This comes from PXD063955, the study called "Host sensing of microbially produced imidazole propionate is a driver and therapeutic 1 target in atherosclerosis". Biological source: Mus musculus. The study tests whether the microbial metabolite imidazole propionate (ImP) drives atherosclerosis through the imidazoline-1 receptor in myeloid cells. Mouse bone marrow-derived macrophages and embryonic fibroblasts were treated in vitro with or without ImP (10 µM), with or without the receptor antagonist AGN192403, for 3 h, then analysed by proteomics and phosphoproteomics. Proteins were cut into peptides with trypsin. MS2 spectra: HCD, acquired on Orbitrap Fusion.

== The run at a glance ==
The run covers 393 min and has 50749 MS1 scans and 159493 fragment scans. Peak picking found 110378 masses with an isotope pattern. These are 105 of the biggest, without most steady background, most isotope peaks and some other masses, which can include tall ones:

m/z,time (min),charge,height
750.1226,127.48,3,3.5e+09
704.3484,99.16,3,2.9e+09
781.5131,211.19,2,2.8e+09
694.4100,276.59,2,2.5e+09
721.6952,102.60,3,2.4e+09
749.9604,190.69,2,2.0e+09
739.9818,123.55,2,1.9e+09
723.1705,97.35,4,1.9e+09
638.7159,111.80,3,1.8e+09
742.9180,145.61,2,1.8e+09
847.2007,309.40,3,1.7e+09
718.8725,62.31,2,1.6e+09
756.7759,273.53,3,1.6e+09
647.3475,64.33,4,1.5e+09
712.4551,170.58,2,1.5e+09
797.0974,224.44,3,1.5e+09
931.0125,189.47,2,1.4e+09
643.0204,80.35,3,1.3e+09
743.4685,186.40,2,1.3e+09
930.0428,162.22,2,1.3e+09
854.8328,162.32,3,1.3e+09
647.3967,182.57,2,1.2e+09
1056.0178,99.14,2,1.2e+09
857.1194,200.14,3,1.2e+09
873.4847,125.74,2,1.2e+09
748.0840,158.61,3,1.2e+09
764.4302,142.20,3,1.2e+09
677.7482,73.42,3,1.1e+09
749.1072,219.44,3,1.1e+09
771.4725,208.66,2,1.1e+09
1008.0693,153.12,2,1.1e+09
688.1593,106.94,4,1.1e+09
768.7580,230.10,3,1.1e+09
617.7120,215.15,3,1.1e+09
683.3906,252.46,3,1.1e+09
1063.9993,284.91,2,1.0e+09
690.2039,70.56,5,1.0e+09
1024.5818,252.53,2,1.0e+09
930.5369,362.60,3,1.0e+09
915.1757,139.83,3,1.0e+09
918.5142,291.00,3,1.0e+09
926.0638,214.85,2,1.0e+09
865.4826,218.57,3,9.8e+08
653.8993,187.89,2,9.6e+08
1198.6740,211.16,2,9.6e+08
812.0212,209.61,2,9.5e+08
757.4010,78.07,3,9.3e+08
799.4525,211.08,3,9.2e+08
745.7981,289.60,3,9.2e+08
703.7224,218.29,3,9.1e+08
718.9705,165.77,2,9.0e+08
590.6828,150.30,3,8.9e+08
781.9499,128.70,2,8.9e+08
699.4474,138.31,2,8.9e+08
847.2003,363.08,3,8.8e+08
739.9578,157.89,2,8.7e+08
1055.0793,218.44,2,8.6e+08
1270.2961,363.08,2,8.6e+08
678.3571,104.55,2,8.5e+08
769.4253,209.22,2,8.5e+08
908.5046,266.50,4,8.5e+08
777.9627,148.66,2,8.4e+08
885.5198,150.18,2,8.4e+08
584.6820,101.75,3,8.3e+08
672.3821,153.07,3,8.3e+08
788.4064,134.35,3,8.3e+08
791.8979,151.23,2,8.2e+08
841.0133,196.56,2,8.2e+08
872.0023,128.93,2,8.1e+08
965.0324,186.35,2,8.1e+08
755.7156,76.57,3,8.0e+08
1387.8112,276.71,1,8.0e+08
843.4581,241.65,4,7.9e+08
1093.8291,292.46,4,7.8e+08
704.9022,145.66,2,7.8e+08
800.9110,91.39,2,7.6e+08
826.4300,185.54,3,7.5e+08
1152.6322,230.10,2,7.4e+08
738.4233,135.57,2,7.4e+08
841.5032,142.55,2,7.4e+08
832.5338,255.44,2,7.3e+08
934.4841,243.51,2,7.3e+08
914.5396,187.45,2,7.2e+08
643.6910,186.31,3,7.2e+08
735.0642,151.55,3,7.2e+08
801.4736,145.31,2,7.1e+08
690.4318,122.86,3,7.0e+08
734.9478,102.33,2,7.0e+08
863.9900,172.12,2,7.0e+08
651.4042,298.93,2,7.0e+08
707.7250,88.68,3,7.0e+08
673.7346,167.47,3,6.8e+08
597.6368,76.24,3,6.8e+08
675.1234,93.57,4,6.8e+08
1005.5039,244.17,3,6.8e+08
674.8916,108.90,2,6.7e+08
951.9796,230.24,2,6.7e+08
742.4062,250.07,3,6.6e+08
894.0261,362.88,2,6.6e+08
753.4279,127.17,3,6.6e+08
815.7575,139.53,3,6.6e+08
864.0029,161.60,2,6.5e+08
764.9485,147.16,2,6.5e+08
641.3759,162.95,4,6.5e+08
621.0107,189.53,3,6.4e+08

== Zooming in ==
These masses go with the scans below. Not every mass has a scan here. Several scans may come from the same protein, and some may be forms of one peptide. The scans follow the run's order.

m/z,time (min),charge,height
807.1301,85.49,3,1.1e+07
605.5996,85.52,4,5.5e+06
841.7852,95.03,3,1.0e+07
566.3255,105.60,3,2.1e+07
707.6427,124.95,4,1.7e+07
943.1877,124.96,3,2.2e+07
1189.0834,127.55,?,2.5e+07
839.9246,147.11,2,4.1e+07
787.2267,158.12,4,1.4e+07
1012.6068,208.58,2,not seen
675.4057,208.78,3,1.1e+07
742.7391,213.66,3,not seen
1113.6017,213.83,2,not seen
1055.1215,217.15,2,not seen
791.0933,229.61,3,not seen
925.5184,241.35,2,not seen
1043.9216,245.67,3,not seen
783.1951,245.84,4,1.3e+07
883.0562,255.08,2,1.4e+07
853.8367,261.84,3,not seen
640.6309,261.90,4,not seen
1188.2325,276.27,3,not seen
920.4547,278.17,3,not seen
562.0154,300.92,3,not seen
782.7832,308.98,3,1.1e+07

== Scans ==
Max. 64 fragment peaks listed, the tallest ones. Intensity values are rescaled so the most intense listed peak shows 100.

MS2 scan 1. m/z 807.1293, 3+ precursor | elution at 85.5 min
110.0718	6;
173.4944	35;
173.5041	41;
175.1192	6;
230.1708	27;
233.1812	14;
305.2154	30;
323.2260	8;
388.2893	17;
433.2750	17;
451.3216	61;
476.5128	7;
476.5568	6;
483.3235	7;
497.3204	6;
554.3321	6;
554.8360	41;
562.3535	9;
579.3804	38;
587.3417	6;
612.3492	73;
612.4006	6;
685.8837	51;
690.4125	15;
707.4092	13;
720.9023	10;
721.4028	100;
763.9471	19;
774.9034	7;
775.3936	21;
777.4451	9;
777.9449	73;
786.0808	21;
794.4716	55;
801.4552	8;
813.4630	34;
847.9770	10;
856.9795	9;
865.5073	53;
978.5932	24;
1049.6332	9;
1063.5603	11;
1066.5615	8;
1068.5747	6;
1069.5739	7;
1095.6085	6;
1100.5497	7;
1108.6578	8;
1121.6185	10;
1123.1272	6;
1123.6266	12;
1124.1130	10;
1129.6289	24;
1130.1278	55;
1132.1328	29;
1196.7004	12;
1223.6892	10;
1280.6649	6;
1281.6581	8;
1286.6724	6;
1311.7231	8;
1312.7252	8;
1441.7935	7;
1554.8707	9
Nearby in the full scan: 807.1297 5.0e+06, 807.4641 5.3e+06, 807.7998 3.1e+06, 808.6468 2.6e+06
Peak annotations:
  451.3216 y1 +K[TMTpro]
  579.3804 y2 +Q
  794.4716 y4 +SQ
  865.5073 y5 +A
  978.5932 y6 +L
  1049.6332 y7 +A
  1196.7004 y8 +F
  1311.7231 y9 +D
  433.2750 b1 +[TMTpro]-Q
  497.3204 b3 2+ +K[TMTpro]Q
  1108.6578 b4 +D
  554.8360 b4 2+
  1223.6892 b5 +D
  612.3492 b5 2+
  685.8837 b6 2+ +F
  1441.7935 b7 +A
  721.4028 b7 2+
  1554.8707 b8 +L
  777.9449 b8 2+
  813.4630 b9 2+ +A
  856.9795 b10 2+ +S
  562.3535 y2-NH3
  690.4125 y3-NH3
  777.4451 y4-NH3
  847.9770 b10-H2O 2+
  801.4552 prec-NH3 3+
  305.2154 intact tag
  1312.7252 y9 iso1
Assignment: [TMTpro]-QK[TMTpro]QDDFALASQQK[TMTpro]
Match probability: 0.99
Source protein: 3-ketoacyl-CoA thiolase A, peroxisomal (Acaa1a, Q921H8)

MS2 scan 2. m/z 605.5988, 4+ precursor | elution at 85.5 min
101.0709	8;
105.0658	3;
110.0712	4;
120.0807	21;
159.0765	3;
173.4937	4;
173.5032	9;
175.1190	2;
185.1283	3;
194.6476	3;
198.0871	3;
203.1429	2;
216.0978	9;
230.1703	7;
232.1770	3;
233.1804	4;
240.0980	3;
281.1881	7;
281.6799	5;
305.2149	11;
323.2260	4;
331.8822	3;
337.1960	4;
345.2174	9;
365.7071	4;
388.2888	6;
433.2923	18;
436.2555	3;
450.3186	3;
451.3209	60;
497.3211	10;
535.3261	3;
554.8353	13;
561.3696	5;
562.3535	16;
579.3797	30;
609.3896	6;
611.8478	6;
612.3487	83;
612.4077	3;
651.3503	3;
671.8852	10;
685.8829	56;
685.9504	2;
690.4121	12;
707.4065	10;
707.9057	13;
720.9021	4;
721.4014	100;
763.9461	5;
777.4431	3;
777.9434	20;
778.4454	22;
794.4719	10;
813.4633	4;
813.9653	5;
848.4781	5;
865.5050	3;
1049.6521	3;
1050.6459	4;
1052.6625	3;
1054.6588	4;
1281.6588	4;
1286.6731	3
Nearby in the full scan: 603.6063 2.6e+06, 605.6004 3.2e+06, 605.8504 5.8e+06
Same neutral mass as scan 1, at another charge and at about the same time. Shared peaks include scan 1's b6 2+, b7 2+, b8 2+, b9 2+, y1, y2, y4 and y5.
Peak annotations:
  451.3209 y1 +K[TMTpro]
  579.3797 y2 +Q
  794.4719 y4 +SQ
  865.5050 y5 +A
  433.2923 b2 2+ +[TMTpro]-QK[TMTpro]
  497.3211 b3 2+ +Q
  554.8353 b4 2+ +D
  612.3487 b5 2+ +D
  685.8829 b6 2+ +F
  721.4014 b7 2+ +A
  777.9434 b8 2+ +L
  813.4633 b9 2+ +A
  561.3696 y2-H2O
  562.3535 y2-NH3
  281.6799 y2-NH3 2+
  690.4121 y3-NH3
  777.4431 y4-NH3
  848.4781 y5-NH3
  159.0765 int AS
  185.1283 int AL
  198.0871 int SQ-H2O
  216.0978 int SQ
  101.0709 imm. Q
  120.0807 imm. F
  305.2149 intact tag
  778.4454 b8 2+ iso1
  813.9653 b9 2+ iso1
Assignment: [TMTpro]-QK[TMTpro]QDDFALASQQK[TMTpro]
Match probability: 0.99
Source protein: 3-ketoacyl-CoA thiolase A, peroxisomal (Acaa1a, Q921H8)

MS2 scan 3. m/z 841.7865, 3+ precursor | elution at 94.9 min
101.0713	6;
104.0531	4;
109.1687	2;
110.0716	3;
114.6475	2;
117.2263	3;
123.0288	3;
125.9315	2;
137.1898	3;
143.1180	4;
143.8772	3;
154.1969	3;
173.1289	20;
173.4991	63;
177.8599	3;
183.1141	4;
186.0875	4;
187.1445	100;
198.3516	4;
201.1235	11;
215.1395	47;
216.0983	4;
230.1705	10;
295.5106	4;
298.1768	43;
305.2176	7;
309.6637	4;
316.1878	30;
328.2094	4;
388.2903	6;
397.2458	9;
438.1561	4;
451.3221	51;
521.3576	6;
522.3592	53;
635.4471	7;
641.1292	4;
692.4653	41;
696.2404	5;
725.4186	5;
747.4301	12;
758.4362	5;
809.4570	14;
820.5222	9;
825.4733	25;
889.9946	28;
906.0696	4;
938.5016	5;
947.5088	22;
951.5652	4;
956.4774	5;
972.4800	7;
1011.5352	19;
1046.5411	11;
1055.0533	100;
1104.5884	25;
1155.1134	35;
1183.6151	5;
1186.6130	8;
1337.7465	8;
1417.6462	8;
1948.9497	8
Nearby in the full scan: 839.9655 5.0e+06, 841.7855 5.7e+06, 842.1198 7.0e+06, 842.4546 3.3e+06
Peak annotations:
  451.3221 y1 +K[TMTpro]
  522.3592 y2 +A
  635.4471 y3 +L
  692.4653 y4 +G
  820.5222 y5 +Q
  951.5652 y6 +M
  1337.7465 y10
  747.4301 y11 2+ +R
  825.4733 y13 2+ +GV
  889.9946 y14 2+ +E
  947.5088 y15 2+ +D
  1011.5352 y16 2+ +Q
  1055.0533 y17 2+ +S
  1104.5884 y18 2+ +V
  1155.1134 y19 2+ +T
  215.1395 b2 +TI
  316.1878 b3 +T
  1186.6130 b11
  938.5016 y15-H2O 2+
  1046.5411 y17-NH3 2+
  298.1768 b3-H2O
  397.2458 b4-H2O
  187.1445 a2
  173.1289 int TV-CO
  183.1141 int TV-H2O
  186.0875 int QG
  201.1235 int TV
  216.0983 int SQ
  101.0713 imm. Q
  104.0531 imm. M
  305.2176 intact tag
Assignment: TITVSQDEGVRPSTTMQGLAK[TMTpro]
Match probability: 0.99
Source protein: 3-ketoacyl-CoA thiolase A, peroxisomal (Acaa1a, Q921H8) (or a close relative)

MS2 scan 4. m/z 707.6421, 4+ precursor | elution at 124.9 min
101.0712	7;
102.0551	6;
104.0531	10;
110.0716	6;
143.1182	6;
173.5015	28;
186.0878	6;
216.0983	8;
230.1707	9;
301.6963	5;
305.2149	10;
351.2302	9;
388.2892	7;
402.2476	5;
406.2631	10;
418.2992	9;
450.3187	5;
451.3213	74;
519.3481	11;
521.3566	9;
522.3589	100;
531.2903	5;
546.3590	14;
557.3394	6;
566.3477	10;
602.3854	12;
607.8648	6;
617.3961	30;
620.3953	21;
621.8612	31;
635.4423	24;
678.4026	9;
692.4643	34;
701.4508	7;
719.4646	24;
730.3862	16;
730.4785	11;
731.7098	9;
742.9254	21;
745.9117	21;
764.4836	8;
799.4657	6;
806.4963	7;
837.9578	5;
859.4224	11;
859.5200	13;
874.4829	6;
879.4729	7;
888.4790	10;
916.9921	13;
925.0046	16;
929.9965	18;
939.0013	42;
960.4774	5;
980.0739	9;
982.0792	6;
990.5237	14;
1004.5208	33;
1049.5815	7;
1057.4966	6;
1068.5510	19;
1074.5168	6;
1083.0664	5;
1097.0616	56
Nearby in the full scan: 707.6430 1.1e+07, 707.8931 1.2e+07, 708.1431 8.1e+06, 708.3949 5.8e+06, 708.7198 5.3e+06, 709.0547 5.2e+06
Against scan 3, this peptide measures about 304.20 Da heavier. Recurring here: that scan's y1, y2, y3 and y4. Moved by the same mass: scan 3's b2 to 519.3481, b3 to 620.3953.
Peak annotations:
  451.3213 y1 +K[TMTpro]
  522.3589 y2 +A
  635.4423 y3 +L
  692.4643 y4 +G
  406.2631 b1 +[TMTpro]-T
  519.3481 b2 +I
  620.3953 b3 +T
  719.4646 b4 +V
  806.4963 b5 +S
  1049.5815 b7 +QD
  745.9117 b11 2+
  837.9578 b13 2+ +PS
  888.4790 b14 2+ +T
  939.0013 b15 2+ +T
  1004.5208 b16 2+ +M
  1068.5510 b17 2+ +Q
  1097.0616 b18 2+ +G
  402.2476 y5-NH3 2+
  602.3854 b3-H2O
  701.4508 b4-H2O
  879.4729 b14-H2O 2+
  929.9965 b15-H2O 2+
  186.0878 int QG
  216.0983 int SQ
  101.0712 imm. Q
  102.0551 imm. E
  104.0531 imm. M
  305.2149 intact tag
Assignment: [TMTpro]-TITVSQDEGVRPSTTMQGLAK[TMTpro]
Match probability: 0.99
Source protein: 3-ketoacyl-CoA thiolase A, peroxisomal (Acaa1a, Q921H8) (or a close relative)
Likely interfering peptide: [TMTpro]-LQALEGENTEAQELNR, 3+, precursor 707.04. Ions: y4 531.2903, b2 546.3590, b3 617.3961, y6 730.3862, b4 730.4785, b5 859.5200, y8 960.4774, y9 1074.5168

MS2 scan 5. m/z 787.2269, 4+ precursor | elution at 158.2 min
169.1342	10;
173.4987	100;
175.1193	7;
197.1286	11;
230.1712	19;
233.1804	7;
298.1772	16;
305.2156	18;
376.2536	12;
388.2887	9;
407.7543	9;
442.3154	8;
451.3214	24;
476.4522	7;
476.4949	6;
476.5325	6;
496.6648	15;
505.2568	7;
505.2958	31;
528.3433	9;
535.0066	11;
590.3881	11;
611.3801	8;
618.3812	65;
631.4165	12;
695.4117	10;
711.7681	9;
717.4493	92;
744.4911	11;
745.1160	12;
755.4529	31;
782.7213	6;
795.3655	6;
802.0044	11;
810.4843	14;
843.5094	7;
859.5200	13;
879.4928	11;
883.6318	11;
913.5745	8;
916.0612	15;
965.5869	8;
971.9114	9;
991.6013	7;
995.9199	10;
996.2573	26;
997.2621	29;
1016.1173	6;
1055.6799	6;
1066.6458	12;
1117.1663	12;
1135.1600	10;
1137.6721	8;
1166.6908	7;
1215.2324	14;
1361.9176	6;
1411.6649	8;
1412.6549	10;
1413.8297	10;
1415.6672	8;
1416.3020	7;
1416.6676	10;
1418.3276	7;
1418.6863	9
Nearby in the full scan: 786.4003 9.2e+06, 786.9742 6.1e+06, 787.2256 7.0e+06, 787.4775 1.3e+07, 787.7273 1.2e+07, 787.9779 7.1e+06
Peak annotations:
  451.3214 y1 +K[TMTpro]
  883.6318 y2 +K[TMTpro]
  442.3154 y2 2+
  1055.6799 y4 +GD
  528.3433 y4 2+
  744.4911 y5 2+ +K[TMTpro]
  496.6648 y5 3+
  802.0044 y6 2+ +D
  535.0066 y6 3+
  859.5200 y7 2+ +D
  916.0612 y8 2+ +L
  965.5869 y9 2+ +V
  1016.1173 y10 2+ +T
  1066.6458 y11 2+ +T
  1117.1663 y12 2+ +T
  745.1160 y12 3+
  1166.6908 y13 2+ +V
  1215.2324 y14 2+ +P
  810.4843 y14 3+
  843.5094 y15 3+ +V
  376.2536 b1 +[TMTpro]-A
  505.2958 b2 +E
  618.3812 b3 +I
  717.4493 b4 +V
  913.5745 b6 +PV
  590.3881 a3
  782.7213 prec-H2O 4+
  169.1342 int VP-CO
  197.1286 int VP
  298.1772 int PVT
  305.2156 intact tag
Assignment: [TMTpro]-AEIVPVTTTVLDDK[TMTpro]GDK[TMTpro]K[TMTpro]
Match probability: 0.99
Source protein: 3-ketoacyl-CoA thiolase A, peroxisomal (Acaa1a, Q921H8)

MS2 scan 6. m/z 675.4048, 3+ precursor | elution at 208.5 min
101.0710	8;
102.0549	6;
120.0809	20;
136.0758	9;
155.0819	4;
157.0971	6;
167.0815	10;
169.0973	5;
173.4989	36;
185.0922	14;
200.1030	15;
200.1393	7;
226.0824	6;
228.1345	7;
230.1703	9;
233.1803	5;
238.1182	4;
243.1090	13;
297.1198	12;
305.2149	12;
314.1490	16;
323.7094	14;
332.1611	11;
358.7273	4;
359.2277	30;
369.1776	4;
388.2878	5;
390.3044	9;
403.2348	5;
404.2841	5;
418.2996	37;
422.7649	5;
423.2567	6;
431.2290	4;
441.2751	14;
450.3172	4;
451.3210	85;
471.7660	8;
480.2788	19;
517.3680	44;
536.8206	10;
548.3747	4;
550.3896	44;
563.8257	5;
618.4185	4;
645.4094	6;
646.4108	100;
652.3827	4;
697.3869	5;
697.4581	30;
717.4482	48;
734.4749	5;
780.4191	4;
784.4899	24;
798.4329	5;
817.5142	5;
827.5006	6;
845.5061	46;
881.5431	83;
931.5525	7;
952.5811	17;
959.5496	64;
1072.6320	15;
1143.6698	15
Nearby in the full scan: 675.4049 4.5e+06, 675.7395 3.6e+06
Peak annotations:
  451.3210 y1 +K[TMTpro]
  550.3896 y2 +V
  697.4581 y3 +F
  784.4899 y4 +S
  881.5431 y5 +P
  441.2751 y5 2+
  952.5811 y6 +A
  418.2996 b1 +[TMTpro]-L
  517.3680 b2 +V
  646.4108 b3 +E
  717.4482 b4 +A
  845.5061 b5 +Q
  959.5496 b6 +N
  1072.6320 b7 +I
  1143.6698 b8 +A
  827.5006 b5-H2O
  390.3044 a1
  618.4185 a3
  817.5142 a5
  931.5525 a6
  157.0971 int PS-CO
  167.0815 int PS-H2O
  169.0973 int AP
  185.0922 int PS
  200.1030 int AQ
  200.1393 int NI-CO
  228.1345 int NI
  243.1090 int QN
  314.1490 int AQN
  332.1611 int PSF
  431.2290 int PSFV
  101.0710 imm. Q
  102.0549 imm. E
  120.0809 imm. F
  305.2149 intact tag
Assignment: [TMTpro]-LVEAQNIAPSFVK[TMTpro]
Match probability: 0.99
Source protein: ATP-dependent zinc metalloprotease YME1L1 (Yme1l1, O88967)

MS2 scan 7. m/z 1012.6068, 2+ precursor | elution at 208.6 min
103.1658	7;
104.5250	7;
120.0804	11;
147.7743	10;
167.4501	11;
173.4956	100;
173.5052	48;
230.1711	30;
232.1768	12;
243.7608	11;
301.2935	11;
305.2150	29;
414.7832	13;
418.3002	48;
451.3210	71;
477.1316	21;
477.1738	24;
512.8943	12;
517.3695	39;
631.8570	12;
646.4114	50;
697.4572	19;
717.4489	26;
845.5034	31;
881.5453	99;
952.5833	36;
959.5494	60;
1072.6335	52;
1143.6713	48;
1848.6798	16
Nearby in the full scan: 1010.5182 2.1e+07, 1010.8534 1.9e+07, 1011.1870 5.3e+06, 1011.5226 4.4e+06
Same neutral mass as scan 6, at another charge and at about the same time. Recurring here: scan 6's b5, b6, b7, b8, y1, y3, y5 and y6.
Peak annotations:
  451.3210 y1 +K[TMTpro]
  697.4572 y3 +FV
  881.5453 y5 +PS
  952.5833 y6 +A
  418.3002 b1 +[TMTpro]-L
  517.3695 b2 +V
  646.4114 b3 +E
  717.4489 b4 +A
  845.5034 b5 +Q
  959.5494 b6 +N
  1072.6335 b7 +I
  1143.6713 b8 +A
  120.0804 imm. F
  305.2150 intact tag
Assignment: [TMTpro]-LVEAQNIAPSFVK[TMTpro]
Match probability: 0.99
Source protein: ATP-dependent zinc metalloprotease YME1L1 (Yme1l1, O88967)

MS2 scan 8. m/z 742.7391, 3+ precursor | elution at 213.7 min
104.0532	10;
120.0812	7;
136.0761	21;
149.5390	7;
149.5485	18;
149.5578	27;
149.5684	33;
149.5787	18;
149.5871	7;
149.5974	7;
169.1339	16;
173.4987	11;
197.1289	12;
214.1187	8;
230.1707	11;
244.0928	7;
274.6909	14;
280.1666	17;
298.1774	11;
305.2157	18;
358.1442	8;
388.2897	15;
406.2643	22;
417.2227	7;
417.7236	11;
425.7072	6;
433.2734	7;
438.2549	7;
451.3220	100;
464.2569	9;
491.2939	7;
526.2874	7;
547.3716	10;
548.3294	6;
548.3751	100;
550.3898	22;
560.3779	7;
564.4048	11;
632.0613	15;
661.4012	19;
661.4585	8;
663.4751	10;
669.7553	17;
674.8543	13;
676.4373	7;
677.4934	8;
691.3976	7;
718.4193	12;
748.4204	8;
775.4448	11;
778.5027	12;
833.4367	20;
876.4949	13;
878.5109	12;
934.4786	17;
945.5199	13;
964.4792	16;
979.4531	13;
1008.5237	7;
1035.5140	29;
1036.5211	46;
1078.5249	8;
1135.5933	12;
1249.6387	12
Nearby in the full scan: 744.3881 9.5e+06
Peak annotations:
  451.3220 y1 +K[TMTpro]
  548.3751 y2 +P
  274.6909 y2 2+
  661.4585 y3 +I
  878.5109 y5 +GC[Carbamidomethyl]
  491.2939 b1 +[TMTpro]-W
  661.4012 b3 +GL
  718.4193 b4 +G
  775.4448 b5 +G
  876.4949 b6 +T
  1036.5211 b7 +C[Carbamidomethyl]
  1135.5933 b8 +V
  1249.6387 b9 +N
  1008.5237 a7
  305.2157 intact tag
Assignment: [TMTpro]-WGLGGTC[Carbamidomethyl]VNVGC[Carbamidomethyl]IPK[TMTpro]
Match probability: 0.99
Source protein: Thioredoxin reductase 1, cytoplasmic (Txnrd1, Q9JMH6) (or a close relative)

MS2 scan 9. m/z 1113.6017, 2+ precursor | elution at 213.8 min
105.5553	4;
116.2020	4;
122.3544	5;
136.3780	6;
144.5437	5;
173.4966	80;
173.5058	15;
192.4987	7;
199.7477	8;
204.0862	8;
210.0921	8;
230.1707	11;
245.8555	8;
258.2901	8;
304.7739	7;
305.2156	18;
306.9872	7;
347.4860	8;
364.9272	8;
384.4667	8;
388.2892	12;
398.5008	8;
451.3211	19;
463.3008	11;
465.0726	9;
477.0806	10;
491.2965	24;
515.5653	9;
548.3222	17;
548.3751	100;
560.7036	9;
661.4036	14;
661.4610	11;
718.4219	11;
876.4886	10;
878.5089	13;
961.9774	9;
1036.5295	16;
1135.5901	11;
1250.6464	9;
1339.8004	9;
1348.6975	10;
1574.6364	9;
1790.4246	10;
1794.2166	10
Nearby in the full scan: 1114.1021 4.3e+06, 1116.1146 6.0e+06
The same neutral mass as scan 8, at another charge and at about the same time. Recurring here: scan 8's b4, b6, b7, b8, y1, y2, y3 and y5.
Peak annotations:
  451.3211 y1 +K[TMTpro]
  548.3751 y2 +P
  661.4610 y3 +I
  878.5089 y5 +GC[Carbamidomethyl]
  491.2965 b1 +[TMTpro]-W
  548.3222 b2 +G
  661.4036 b3 +L
  718.4219 b4 +G
  876.4886 b6 +GT
  1036.5295 b7 +C[Carbamidomethyl]
  1135.5901 b8 +V
  1348.6975 b10 +NV
  463.3008 a1
  305.2156 intact tag
Assignment: [TMTpro]-WGLGGTC[Carbamidomethyl]VNVGC[Carbamidomethyl]IPK[TMTpro]
Match probability: 0.99
Source protein: Thioredoxin reductase 1, cytoplasmic (Txnrd1, Q9JMH6) (or a close relative)

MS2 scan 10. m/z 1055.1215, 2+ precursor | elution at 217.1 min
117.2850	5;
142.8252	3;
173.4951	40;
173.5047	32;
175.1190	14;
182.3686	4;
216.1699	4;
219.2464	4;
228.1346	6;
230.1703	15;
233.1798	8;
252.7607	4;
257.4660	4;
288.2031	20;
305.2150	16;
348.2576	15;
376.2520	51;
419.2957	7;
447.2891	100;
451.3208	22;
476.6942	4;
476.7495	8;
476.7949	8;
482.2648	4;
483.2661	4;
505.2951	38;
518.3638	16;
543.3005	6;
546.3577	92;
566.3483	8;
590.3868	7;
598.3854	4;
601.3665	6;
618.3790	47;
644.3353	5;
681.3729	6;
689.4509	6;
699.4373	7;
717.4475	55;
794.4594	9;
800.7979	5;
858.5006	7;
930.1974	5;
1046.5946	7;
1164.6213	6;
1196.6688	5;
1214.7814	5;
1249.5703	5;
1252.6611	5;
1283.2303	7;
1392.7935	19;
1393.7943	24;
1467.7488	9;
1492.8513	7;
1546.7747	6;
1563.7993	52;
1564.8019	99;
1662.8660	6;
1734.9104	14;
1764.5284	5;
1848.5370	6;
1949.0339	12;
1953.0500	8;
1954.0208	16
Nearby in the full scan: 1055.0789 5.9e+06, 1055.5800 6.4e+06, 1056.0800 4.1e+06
Relative to scan 5, the neutral mass is about 1036.65 Da lighter. The peaks in common include that scan's b1, b2, b3, b4 and y1.
Peak annotations:
  451.3208 y1 +K[TMTpro]
  566.3483 y2 +D
  681.3729 y3 +D
  794.4594 y4 +L
  1196.6688 y8
  1392.7935 y10 +PV
  376.2520 b1 +[TMTpro]-A
  505.2951 b2 +E
  618.3790 b3 +I
  717.4475 b4 +V
  858.5006 y13-H2O 2+
  699.4373 b4-H2O
  348.2576 a1
  590.3868 a3
  689.4509 a4
  305.2150 intact tag
  1393.7943 y10 iso1
Assignment: [TMTpro]-AEIVPVTTTVLDDK[TMTpro]
Match probability: 0.99
Source protein: 3-ketoacyl-CoA thiolase A, peroxisomal (Acaa1a, Q921H8)
Likely interfering peptide: [TMTpro]-AAVPSGASTGIYEALELR, 2+, precursor 1055.08. Ions: y1 175.1190, y2 288.2031, b2 447.2891, b3 546.3577, y5 601.3665, y10 1164.6213, y15 1563.7993, y16 1662.8660

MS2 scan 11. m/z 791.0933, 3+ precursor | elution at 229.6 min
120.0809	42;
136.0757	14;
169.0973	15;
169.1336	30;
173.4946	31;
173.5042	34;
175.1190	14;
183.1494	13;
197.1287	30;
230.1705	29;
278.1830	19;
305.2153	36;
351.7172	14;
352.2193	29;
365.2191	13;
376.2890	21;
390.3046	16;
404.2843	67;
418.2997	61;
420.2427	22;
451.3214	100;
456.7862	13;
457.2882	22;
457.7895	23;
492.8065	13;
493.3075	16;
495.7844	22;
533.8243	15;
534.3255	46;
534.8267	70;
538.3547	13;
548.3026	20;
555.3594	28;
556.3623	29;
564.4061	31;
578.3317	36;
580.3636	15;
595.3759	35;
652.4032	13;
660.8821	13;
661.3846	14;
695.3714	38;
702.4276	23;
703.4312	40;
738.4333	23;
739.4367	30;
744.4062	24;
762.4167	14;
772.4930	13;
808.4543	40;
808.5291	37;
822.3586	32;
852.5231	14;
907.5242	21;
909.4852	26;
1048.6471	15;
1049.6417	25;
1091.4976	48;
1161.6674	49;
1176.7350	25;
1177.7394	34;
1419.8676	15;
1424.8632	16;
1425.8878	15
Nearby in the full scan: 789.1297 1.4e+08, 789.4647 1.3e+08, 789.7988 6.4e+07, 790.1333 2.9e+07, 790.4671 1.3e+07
Peak annotations:
  451.3214 y1 +K[TMTpro]
  808.4543 y4 +NEN
  703.4312 b3 +[TMTpro]-ERI
  352.2193 b3 2+
  495.7844 y6-H2O 2+
  136.0757 imm. Y
  305.2153 intact tag
Assignment: [TMTpro]-ERIGYPDDIISNENK[TMTpro]
Match probability: 0.35
Source protein: Neprilysin (Mme, Q61391), if the peptide is right

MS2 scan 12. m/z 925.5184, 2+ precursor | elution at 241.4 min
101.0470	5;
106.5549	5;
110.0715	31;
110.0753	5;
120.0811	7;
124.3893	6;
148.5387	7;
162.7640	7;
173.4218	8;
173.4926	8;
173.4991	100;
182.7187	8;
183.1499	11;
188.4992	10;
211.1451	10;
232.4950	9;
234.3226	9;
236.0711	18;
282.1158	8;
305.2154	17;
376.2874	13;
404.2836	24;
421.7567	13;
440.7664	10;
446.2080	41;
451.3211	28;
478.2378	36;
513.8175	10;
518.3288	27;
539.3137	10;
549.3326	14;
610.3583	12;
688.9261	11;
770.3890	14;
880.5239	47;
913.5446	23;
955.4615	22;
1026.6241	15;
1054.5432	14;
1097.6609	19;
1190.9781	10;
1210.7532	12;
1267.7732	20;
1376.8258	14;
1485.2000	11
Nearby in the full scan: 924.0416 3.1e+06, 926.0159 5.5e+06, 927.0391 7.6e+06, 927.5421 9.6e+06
Peak annotations:
  236.0711 y2 +GC[Carbamidomethyl]
  446.2080 y4 +PL
  404.2836 b1 +[TMTpro]-V
  518.3288 b2 +N
  913.5446 b7
  1026.6241 b8 +I
  1097.6609 b9 +A
  1210.7532 b10 +L
  1267.7732 b11 +G
  376.2874 a1
  110.0715 imm. H
  305.2154 intact tag
Assignment: [TMTpro]-VNPLGGAIALGHPLGC[Carbamidomethyl]
Match probability: 0.99
Source protein: 3-ketoacyl-CoA thiolase A, peroxisomal (Acaa1a, Q921H8) (or a close relative)

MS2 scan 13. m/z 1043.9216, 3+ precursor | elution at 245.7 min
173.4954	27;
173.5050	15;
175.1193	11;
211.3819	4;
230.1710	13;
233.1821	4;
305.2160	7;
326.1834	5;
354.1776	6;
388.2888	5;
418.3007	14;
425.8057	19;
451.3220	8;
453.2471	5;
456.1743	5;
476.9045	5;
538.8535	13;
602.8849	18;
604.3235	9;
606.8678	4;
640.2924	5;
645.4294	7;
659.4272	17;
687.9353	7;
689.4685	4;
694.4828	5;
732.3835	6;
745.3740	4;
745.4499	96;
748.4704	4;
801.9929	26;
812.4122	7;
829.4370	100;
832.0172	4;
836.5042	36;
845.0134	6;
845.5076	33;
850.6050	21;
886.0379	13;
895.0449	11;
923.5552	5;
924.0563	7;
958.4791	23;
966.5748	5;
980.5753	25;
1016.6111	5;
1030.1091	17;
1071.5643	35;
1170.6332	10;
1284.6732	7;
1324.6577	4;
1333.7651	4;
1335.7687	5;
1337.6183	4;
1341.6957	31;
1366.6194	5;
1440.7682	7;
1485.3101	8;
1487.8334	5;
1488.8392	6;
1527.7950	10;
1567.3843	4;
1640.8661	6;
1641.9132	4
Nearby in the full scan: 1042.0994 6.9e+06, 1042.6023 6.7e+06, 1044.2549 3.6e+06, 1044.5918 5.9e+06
Peak annotations:
  175.1193 y1 +R
  604.3235 y6
  732.3835 y8 +GA
  829.4370 y9 +P
  958.4791 y10 +E
  1071.5643 y11 +L
  1170.6332 y12 +V
  1284.6732 y13 +N
  1341.6957 y14 +G
  1440.7682 y15 +V
  1527.7950 y16 +S
  418.3007 b1 +[TMTpro]-L
  850.6050 b2 +K[TMTpro]
  425.8057 b2 2+
  538.8535 b4 2+ +PE
  602.8849 b5 2+ +Q
  659.4272 b6 2+ +L
  687.9353 b7 2+ +G
  745.4499 b8 2+ +D
  801.9929 b9 2+ +I
  845.5076 b10 2+ +S
  895.0449 b11 2+ +V
  923.5552 b12 2+ +G
  980.5753 b13 2+ +N
  1030.1091 b14 2+ +V
  812.4122 y9-NH3
  836.5042 b10-H2O 2+
  886.0379 b11-H2O 2+
  354.1776 int PGAGA
  453.2471 int PGAGAV
  640.2924 int PEQLGD
  305.2160 intact tag
  924.0563 b12 2+ iso1
Assignment: [TMTpro]-LK[TMTpro]PEQLGDISVGNVLEPGAGAVMAR
Match probability: 0.99
Source protein: 3-ketoacyl-CoA thiolase A, peroxisomal (Acaa1a, Q921H8)

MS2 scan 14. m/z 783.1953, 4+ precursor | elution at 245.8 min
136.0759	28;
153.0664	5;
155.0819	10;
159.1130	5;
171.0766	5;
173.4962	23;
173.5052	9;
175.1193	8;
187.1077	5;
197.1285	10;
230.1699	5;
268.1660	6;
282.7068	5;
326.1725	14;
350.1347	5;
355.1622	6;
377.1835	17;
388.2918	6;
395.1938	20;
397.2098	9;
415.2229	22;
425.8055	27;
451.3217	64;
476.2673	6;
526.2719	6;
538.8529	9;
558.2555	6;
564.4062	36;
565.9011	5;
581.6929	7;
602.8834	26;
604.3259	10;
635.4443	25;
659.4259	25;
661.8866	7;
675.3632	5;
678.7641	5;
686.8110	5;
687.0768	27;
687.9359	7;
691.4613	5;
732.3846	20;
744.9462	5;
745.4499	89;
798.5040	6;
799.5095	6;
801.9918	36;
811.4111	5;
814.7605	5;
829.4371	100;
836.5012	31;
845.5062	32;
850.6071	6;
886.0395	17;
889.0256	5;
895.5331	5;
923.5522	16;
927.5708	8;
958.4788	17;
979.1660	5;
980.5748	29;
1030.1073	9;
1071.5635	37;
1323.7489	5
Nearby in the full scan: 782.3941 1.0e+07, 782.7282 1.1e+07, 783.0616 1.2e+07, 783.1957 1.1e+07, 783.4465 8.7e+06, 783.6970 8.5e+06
The same neutral mass as scan 13, in a different charge state and at about the same time. The peaks in common include that scan's b13 2+, b14 2+, y1, y6, y8, y9, y10 and y11.
Peak annotations:
  175.1193 y1 +R
  476.2673 y4 +VMA
  604.3259 y6 +GA
  675.3632 y7 +A
  732.3846 y8 +G
  829.4371 y9 +P
  415.2229 y9 2+
  958.4788 y10 +E
  1071.5635 y11 +L
  850.6071 b2 +[TMTpro]-LK[TMTpro]
  425.8055 b2 2+
  538.8529 b4 2+ +PE
  602.8834 b5 2+ +Q
  659.4259 b6 2+ +L
  687.9359 b7 2+ +G
  745.4499 b8 2+ +D
  801.9918 b9 2+ +I
  845.5062 b10 2+ +S
  923.5522 b12 2+ +VG
  980.5748 b13 2+ +N
  1030.1073 b14 2+ +V
  836.5012 b10-H2O 2+
  886.0395 b11-H2O 2+
  155.0819 int PG
  159.1130 int SV-CO
  187.1077 int SV
  355.1622 int PEQ
  397.2098 int LEPG
Assignment: [TMTpro]-LK[TMTpro]PEQLGDISVGNVLEPGAGAVMAR
Match probability: 0.99
Source protein: 3-ketoacyl-CoA thiolase A, peroxisomal (Acaa1a, Q921H8)

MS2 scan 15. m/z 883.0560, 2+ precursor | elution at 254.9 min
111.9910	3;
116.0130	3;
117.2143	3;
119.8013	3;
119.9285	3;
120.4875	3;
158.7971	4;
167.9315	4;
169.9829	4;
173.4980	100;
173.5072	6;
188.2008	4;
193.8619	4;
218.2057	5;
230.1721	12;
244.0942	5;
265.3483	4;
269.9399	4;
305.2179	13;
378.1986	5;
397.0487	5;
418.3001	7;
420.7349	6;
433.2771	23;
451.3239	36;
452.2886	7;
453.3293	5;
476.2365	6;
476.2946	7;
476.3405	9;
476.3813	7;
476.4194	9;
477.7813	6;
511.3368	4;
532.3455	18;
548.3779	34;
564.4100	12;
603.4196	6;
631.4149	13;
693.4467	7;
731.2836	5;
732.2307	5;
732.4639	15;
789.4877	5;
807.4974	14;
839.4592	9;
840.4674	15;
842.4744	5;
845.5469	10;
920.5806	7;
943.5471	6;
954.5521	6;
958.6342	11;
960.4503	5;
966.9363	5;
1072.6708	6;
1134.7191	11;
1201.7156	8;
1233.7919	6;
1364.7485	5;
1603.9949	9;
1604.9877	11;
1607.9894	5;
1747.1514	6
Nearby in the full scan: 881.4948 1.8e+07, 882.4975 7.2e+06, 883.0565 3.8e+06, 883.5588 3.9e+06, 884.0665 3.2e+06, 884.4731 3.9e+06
Peak annotations:
  451.3239 y1 +K[TMTpro]
  564.4100 y2 +L
  693.4467 y3 +E
  807.4974 y4 +N
  920.5806 y5 +L
  1134.7191 y7 +TL
  1233.7919 y8 +V
  433.2771 b1 +[TMTpro]-Q
  532.3455 b2 +V
  631.4149 b3 +V
  732.4639 b4 +T
  845.5469 b5 +L
  958.6342 b6 +L
  1072.6708 b7 +N
  1201.7156 b8 +E
  789.4877 y4-H2O
  603.4196 a3
  305.2179 intact tag
Assignment: [TMTpro]-QVVTLLNELK[TMTpro]
Match probability: 0.99
Source protein: 3-ketoacyl-CoA thiolase A, peroxisomal (Acaa1a, Q921H8) (or a close relative)

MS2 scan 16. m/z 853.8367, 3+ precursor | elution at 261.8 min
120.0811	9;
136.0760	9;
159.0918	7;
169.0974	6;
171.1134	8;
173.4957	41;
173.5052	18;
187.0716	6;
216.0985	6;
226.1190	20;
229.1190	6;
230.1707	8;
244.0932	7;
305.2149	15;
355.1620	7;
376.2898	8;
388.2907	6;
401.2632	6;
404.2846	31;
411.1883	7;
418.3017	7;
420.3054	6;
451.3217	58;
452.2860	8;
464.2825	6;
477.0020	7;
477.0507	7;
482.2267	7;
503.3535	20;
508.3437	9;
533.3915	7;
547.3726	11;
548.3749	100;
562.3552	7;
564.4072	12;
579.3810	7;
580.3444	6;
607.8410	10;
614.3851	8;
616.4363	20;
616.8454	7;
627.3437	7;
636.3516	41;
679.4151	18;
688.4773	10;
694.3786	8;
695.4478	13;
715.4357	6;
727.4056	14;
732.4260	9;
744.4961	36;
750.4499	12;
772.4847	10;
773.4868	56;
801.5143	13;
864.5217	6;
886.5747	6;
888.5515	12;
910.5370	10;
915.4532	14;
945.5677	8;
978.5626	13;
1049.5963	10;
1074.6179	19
Peak annotations:
  451.3217 y1 +K[TMTpro]
  548.3749 y2 +P
  773.4868 y4 +PQ
  886.5747 y5 +L
  404.2846 b1 +[TMTpro]-V
  503.3535 b2 +V
  616.4363 b3 +L
  744.4961 b4 +Q
  801.5143 b5 +G
  888.5515 b6 +S
  945.5677 b7 +G
  1074.6179 b8 +E
  376.2898 a1
  171.1134 int GL
  187.0716 int GE
  216.0985 int GTG
  226.1190 int PQ
  244.0932 int GEG
  452.2860 int LLPQ
  305.2149 intact tag
Assignment: [TMTpro]-VVLQGSGEGTGLSALLPQPK[TMTpro]
Match probability: 0.99
Source protein: Papillary Renal Cell carcinoma (Translocation-associated) (Prcc, Q9EQC8)

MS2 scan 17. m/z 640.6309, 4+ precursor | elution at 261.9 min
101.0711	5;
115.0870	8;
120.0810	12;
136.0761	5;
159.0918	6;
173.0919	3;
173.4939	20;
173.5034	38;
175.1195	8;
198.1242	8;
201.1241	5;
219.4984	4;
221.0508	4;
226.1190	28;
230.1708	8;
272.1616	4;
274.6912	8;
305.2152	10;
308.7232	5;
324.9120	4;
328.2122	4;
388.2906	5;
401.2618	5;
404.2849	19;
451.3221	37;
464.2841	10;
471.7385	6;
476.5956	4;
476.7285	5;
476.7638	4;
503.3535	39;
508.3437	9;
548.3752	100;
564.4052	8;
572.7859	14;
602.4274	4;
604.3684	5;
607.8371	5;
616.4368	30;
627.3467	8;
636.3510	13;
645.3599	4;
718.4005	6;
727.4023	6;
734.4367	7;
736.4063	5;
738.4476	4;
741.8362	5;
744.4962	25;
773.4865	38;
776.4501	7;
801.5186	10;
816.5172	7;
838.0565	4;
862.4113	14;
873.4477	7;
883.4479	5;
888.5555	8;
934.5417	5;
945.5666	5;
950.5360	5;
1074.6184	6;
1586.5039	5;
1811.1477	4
Same neutral mass as scan 16, in a different charge state and at about the same time. Shared peaks include that scan's b4, b5, b6, b7, b8, y1, y2 and y4.
Peak annotations:
  451.3221 y1 +K[TMTpro]
  548.3752 y2 +P
  274.6912 y2 2+
  773.4865 y4 +PQ
  404.2849 b1 +[TMTpro]-V
  503.3535 b2 +V
  616.4368 b3 +L
  744.4962 b4 +Q
  801.5186 b5 +G
  888.5555 b6 +S
  945.5666 b7 +G
  1074.6184 b8 +E
  198.1242 int PQ-CO
  201.1241 int LS
  226.1190 int PQ
  272.1616 int TGL
  101.0711 imm. Q
  305.2152 intact tag
Assignment: [TMTpro]-VVLQGSGEGTGLSALLPQPK[TMTpro]
Match probability: 0.99
Source protein: Papillary Renal Cell carcinoma (Translocation-associated) (Prcc, Q9EQC8)

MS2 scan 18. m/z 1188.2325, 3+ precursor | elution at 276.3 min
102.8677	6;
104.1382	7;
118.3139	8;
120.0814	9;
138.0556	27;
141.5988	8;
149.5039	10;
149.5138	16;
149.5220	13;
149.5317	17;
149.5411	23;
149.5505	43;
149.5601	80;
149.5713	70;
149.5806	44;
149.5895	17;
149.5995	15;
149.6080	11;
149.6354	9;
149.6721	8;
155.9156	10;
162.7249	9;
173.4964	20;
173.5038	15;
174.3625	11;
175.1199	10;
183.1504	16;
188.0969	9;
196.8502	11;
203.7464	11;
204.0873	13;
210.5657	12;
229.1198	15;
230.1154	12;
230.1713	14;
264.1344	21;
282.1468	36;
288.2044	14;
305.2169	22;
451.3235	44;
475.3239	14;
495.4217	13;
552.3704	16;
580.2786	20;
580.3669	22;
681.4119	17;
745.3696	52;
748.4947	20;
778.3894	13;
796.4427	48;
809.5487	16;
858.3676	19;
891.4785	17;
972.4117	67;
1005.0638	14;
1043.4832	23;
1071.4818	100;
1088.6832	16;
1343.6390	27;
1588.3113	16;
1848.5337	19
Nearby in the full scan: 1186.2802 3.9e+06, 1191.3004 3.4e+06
Peak annotations:
  451.3235 y1 +K[TMTpro]
  580.3669 y2 +E
  796.4427 y4 +SE
  1343.6390 y9
  580.2786 b2 +[TMTpro]-C[Carbamidomethyl]D
  858.3676 b4 +YD
  972.4117 b5 +N
  1071.4818 b6 +V
  1043.4832 a6
  120.0814 imm. F
  305.2169 intact tag
Assignment: [TMTpro]-C[Carbamidomethyl]DYDNVPTTVFTPLEYGC[Carbamidomethyl]C[Carbamidomethyl]GLSEEK[TMTpro]
Match probability: 0.90
Source protein: Thioredoxin reductase 1, cytoplasmic (Txnrd1, Q9JMH6)

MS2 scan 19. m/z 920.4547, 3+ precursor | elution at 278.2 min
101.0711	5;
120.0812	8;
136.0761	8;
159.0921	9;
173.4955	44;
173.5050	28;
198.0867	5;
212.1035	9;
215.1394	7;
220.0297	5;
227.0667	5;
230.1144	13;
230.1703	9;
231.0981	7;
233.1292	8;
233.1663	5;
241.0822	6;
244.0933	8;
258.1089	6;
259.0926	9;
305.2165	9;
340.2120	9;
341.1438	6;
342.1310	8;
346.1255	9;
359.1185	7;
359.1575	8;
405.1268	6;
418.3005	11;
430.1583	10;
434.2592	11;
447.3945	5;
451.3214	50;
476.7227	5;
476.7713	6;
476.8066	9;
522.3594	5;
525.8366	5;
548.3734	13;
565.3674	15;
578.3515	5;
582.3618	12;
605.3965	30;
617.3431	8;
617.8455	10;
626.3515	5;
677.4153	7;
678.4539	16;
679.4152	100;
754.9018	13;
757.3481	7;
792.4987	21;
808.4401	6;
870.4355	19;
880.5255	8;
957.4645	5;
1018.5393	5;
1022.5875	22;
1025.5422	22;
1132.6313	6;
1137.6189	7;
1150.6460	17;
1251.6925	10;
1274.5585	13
Peak annotations:
  451.3214 y1 +K[TMTpro]
  605.3965 y3 +PG
  1025.5422 y6 +PYC[Carbamidomethyl]
  434.2592 b1 +[TMTpro]-E
  757.3481 b3 +YC[Carbamidomethyl]
  870.4355 b4 +I
  957.4645 b5 +S
  1274.5585 b8 +SDD
  405.1268 int SSDD
  120.0812 imm. F
  136.0761 imm. Y
  305.2165 intact tag
Assignment: [TMTpro]-EYC[Carbamidomethyl]ISSDDLFSLPYC[Carbamidomethyl]PGK[TMTpro]
Match probability: 0.80
Source protein: Thioredoxin reductase 1, cytoplasmic (Txnrd1, Q9JMH6), if the peptide is right
Likely interfering peptide: [TMTpro]-LFLNETQTQEITEDIPMK[TMTpro], 3+, precursor 920.17. Ions: b2 565.3674, y2 582.3618, b3 678.4539, y3 679.4152, b4 792.4987, b6 1022.5875, y7 1137.6189, b7 1150.6460, b8 1251.6925

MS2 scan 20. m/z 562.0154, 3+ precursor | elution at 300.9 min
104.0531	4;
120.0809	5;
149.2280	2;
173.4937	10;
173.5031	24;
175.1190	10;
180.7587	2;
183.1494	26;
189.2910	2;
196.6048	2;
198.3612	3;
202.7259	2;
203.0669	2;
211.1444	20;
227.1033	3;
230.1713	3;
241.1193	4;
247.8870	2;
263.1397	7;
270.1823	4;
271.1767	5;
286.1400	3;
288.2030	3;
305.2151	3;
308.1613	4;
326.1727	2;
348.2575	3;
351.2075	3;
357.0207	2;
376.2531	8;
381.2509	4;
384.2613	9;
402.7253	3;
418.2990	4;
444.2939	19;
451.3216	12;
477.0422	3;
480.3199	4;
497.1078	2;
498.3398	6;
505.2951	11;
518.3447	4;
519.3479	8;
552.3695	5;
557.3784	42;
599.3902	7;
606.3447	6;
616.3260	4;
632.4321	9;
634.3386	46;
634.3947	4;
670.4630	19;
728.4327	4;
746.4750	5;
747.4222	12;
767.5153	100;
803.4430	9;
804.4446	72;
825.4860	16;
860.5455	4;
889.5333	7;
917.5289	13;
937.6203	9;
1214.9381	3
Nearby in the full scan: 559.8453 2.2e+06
Peak annotations:
  175.1190 y1 +R
  288.2030 y2 +L
  444.2939 y4 +GV
  557.3784 y5 +L
  670.4630 y6 +I
  767.5153 y7 +P
  384.2613 y7 2+
  937.6203 y9 +GL
  376.2531 b1 +[TMTpro]-A
  505.2951 b2 +E
  634.3386 b3 +E
  747.4222 b4 +L
  804.4446 b5 +G
  917.5289 b6 +L
  271.1767 y2-NH3
  616.3260 b3-H2O
  348.2575 a1
  606.3447 a3
  889.5333 a6
  183.1494 int LP-CO
  211.1444 int LP
  270.1823 int LGV
  381.2509 int LGLP
  480.3199 int PILGV
  305.2151 intact tag
Assignment: [TMTpro]-AEELGLPILGVLR
Match probability: 0.99
Source protein: 3-ketoacyl-CoA thiolase A, peroxisomal (Acaa1a, Q921H8) (or a close relative)

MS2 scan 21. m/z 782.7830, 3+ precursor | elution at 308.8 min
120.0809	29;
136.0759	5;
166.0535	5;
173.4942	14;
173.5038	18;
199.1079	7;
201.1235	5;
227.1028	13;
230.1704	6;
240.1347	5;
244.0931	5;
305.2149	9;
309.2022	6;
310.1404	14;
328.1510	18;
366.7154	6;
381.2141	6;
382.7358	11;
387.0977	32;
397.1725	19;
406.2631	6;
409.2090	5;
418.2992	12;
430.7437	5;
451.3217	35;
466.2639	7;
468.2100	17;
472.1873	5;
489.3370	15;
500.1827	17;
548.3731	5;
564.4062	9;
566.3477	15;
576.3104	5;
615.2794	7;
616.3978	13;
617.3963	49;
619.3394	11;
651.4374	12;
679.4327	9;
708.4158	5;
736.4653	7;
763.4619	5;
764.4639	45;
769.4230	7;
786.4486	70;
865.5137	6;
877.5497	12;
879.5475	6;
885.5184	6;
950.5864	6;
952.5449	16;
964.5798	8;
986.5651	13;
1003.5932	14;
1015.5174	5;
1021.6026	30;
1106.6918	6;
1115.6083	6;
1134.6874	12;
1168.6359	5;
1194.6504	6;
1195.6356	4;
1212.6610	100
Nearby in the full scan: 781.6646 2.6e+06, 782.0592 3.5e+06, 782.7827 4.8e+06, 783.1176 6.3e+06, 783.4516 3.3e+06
Peak annotations:
  576.3104 y5
  786.4486 y7 +PL
  885.5184 y8 +V
  986.5651 y9 +T
  1115.6083 y10 +E
  1212.6610 y11 +P
  418.2992 b1 +[TMTpro]-I
  489.3370 b2 +A
  617.3963 b3 +Q
  764.4639 b4 +F
  877.5497 b5 +L
  964.5798 b6 +S
  1021.6026 b7 +G
  1134.6874 b8 +I
  769.4230 y7-NH3
  1194.6504 y11-H2O
  1195.6356 y11-NH3
  1003.5932 b7-H2O
  736.4653 a4
  1106.6918 a8
  199.1079 int PE-CO
  201.1235 int LS
  227.1028 int PE
  310.1404 int PET-H2O
  328.1510 int PET
  120.0809 imm. F
  305.2149 intact tag
Assignment: [TMTpro]-IAQFLSGIPETVPLSTVNR
Match probability: 0.99
Source protein: 3-ketoacyl-CoA thiolase A, peroxisomal (Acaa1a, Q921H8) (or a close relative)

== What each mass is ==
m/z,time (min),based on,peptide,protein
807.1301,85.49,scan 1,[TMTpro]-QK[TMTpro]QDDFALASQQK[TMTpro],Acaa1a
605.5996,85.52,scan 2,[TMTpro]-QK[TMTpro]QDDFALASQQK[TMTpro],Acaa1a
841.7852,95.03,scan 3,TITVSQDEGVRPSTTMQGLAK[TMTpro],Acaa1a (or a close relative)
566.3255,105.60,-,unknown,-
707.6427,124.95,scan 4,[TMTpro]-TITVSQDEGVRPSTTMQGLAK[TMTpro],Acaa1a (or a close relative)
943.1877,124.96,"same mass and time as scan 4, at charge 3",[TMTpro]-TITVSQDEGVRPSTTMQGLAK[TMTpro],Acaa1a (or a close relative)
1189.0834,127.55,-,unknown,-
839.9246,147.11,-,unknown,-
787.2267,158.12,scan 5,[TMTpro]-AEIVPVTTTVLDDK[TMTpro]GDK[TMTpro]K[TMTpro],Acaa1a
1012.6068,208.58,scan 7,[TMTpro]-LVEAQNIAPSFVK[TMTpro],Yme1l1
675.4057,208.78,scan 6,[TMTpro]-LVEAQNIAPSFVK[TMTpro],Yme1l1
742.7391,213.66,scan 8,[TMTpro]-WGLGGTC[Carbamidomethyl]VNVGC[Carbamidomethyl]IPK[TMTpro],Txnrd1 (or a close relative)
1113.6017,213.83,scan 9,[TMTpro]-WGLGGTC[Carbamidomethyl]VNVGC[Carbamidomethyl]IPK[TMTpro],Txnrd1 (or a close relative)
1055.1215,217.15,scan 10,[TMTpro]-AEIVPVTTTVLDDK[TMTpro],Acaa1a
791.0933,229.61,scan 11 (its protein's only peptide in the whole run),[TMTpro]-ERIGYPDDIISNENK[TMTpro] (only a guess),"Mme, if the peptide is right (rests on one peptide)"
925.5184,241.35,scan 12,[TMTpro]-VNPLGGAIALGHPLGC[Carbamidomethyl],Acaa1a (or a close relative)
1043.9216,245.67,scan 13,[TMTpro]-LK[TMTpro]PEQLGDISVGNVLEPGAGAVMAR,Acaa1a
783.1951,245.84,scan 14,[TMTpro]-LK[TMTpro]PEQLGDISVGNVLEPGAGAVMAR,Acaa1a
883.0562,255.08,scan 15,[TMTpro]-QVVTLLNELK[TMTpro],Acaa1a (or a close relative)
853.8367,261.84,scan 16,[TMTpro]-VVLQGSGEGTGLSALLPQPK[TMTpro],Prcc
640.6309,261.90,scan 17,[TMTpro]-VVLQGSGEGTGLSALLPQPK[TMTpro],Prcc
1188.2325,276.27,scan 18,[TMTpro]-C[Carbamidomethyl]DYDNVPTTVFTPLEYGC[Carbamidomethyl]C[Carbamidomethyl]GLSEEK[TMTpro],Txnrd1
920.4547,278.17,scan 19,[TMTpro]-EYC[Carbamidomethyl]ISSDDLFSLPYC[Carbamidomethyl]PGK[TMTpro] (uncertain),"Txnrd1, if the peptide is right"
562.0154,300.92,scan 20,[TMTpro]-AEELGLPILGVLR,Acaa1a (or a close relative)
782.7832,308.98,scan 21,[TMTpro]-IAQFLSGIPETVPLSTVNR,Acaa1a (or a close relative)

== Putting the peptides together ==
- Scans 1, 2, 3, 4, 5, 10, 12, 13, 14, 15, 20 and 21: 9 peptides of 3-ketoacyl-CoA thiolase A, peroxisomal (Acaa1a, Q921H8). These scans cover residues 78-121, 197-209, 221-259, 293-305, 366-381 and 386-395 of its 424 residues. 5 of the peptides could also come from a close relative.
- Scans 8, 9 and 18: 2 peptides of Thioredoxin reductase 1, cytoplasmic (Txnrd1, Q9JMH6). These scans cover residues 167-181 and 479-503 of its 613 residues. 1 of the peptides could also come from a close relative. Scan 19 may belong here too.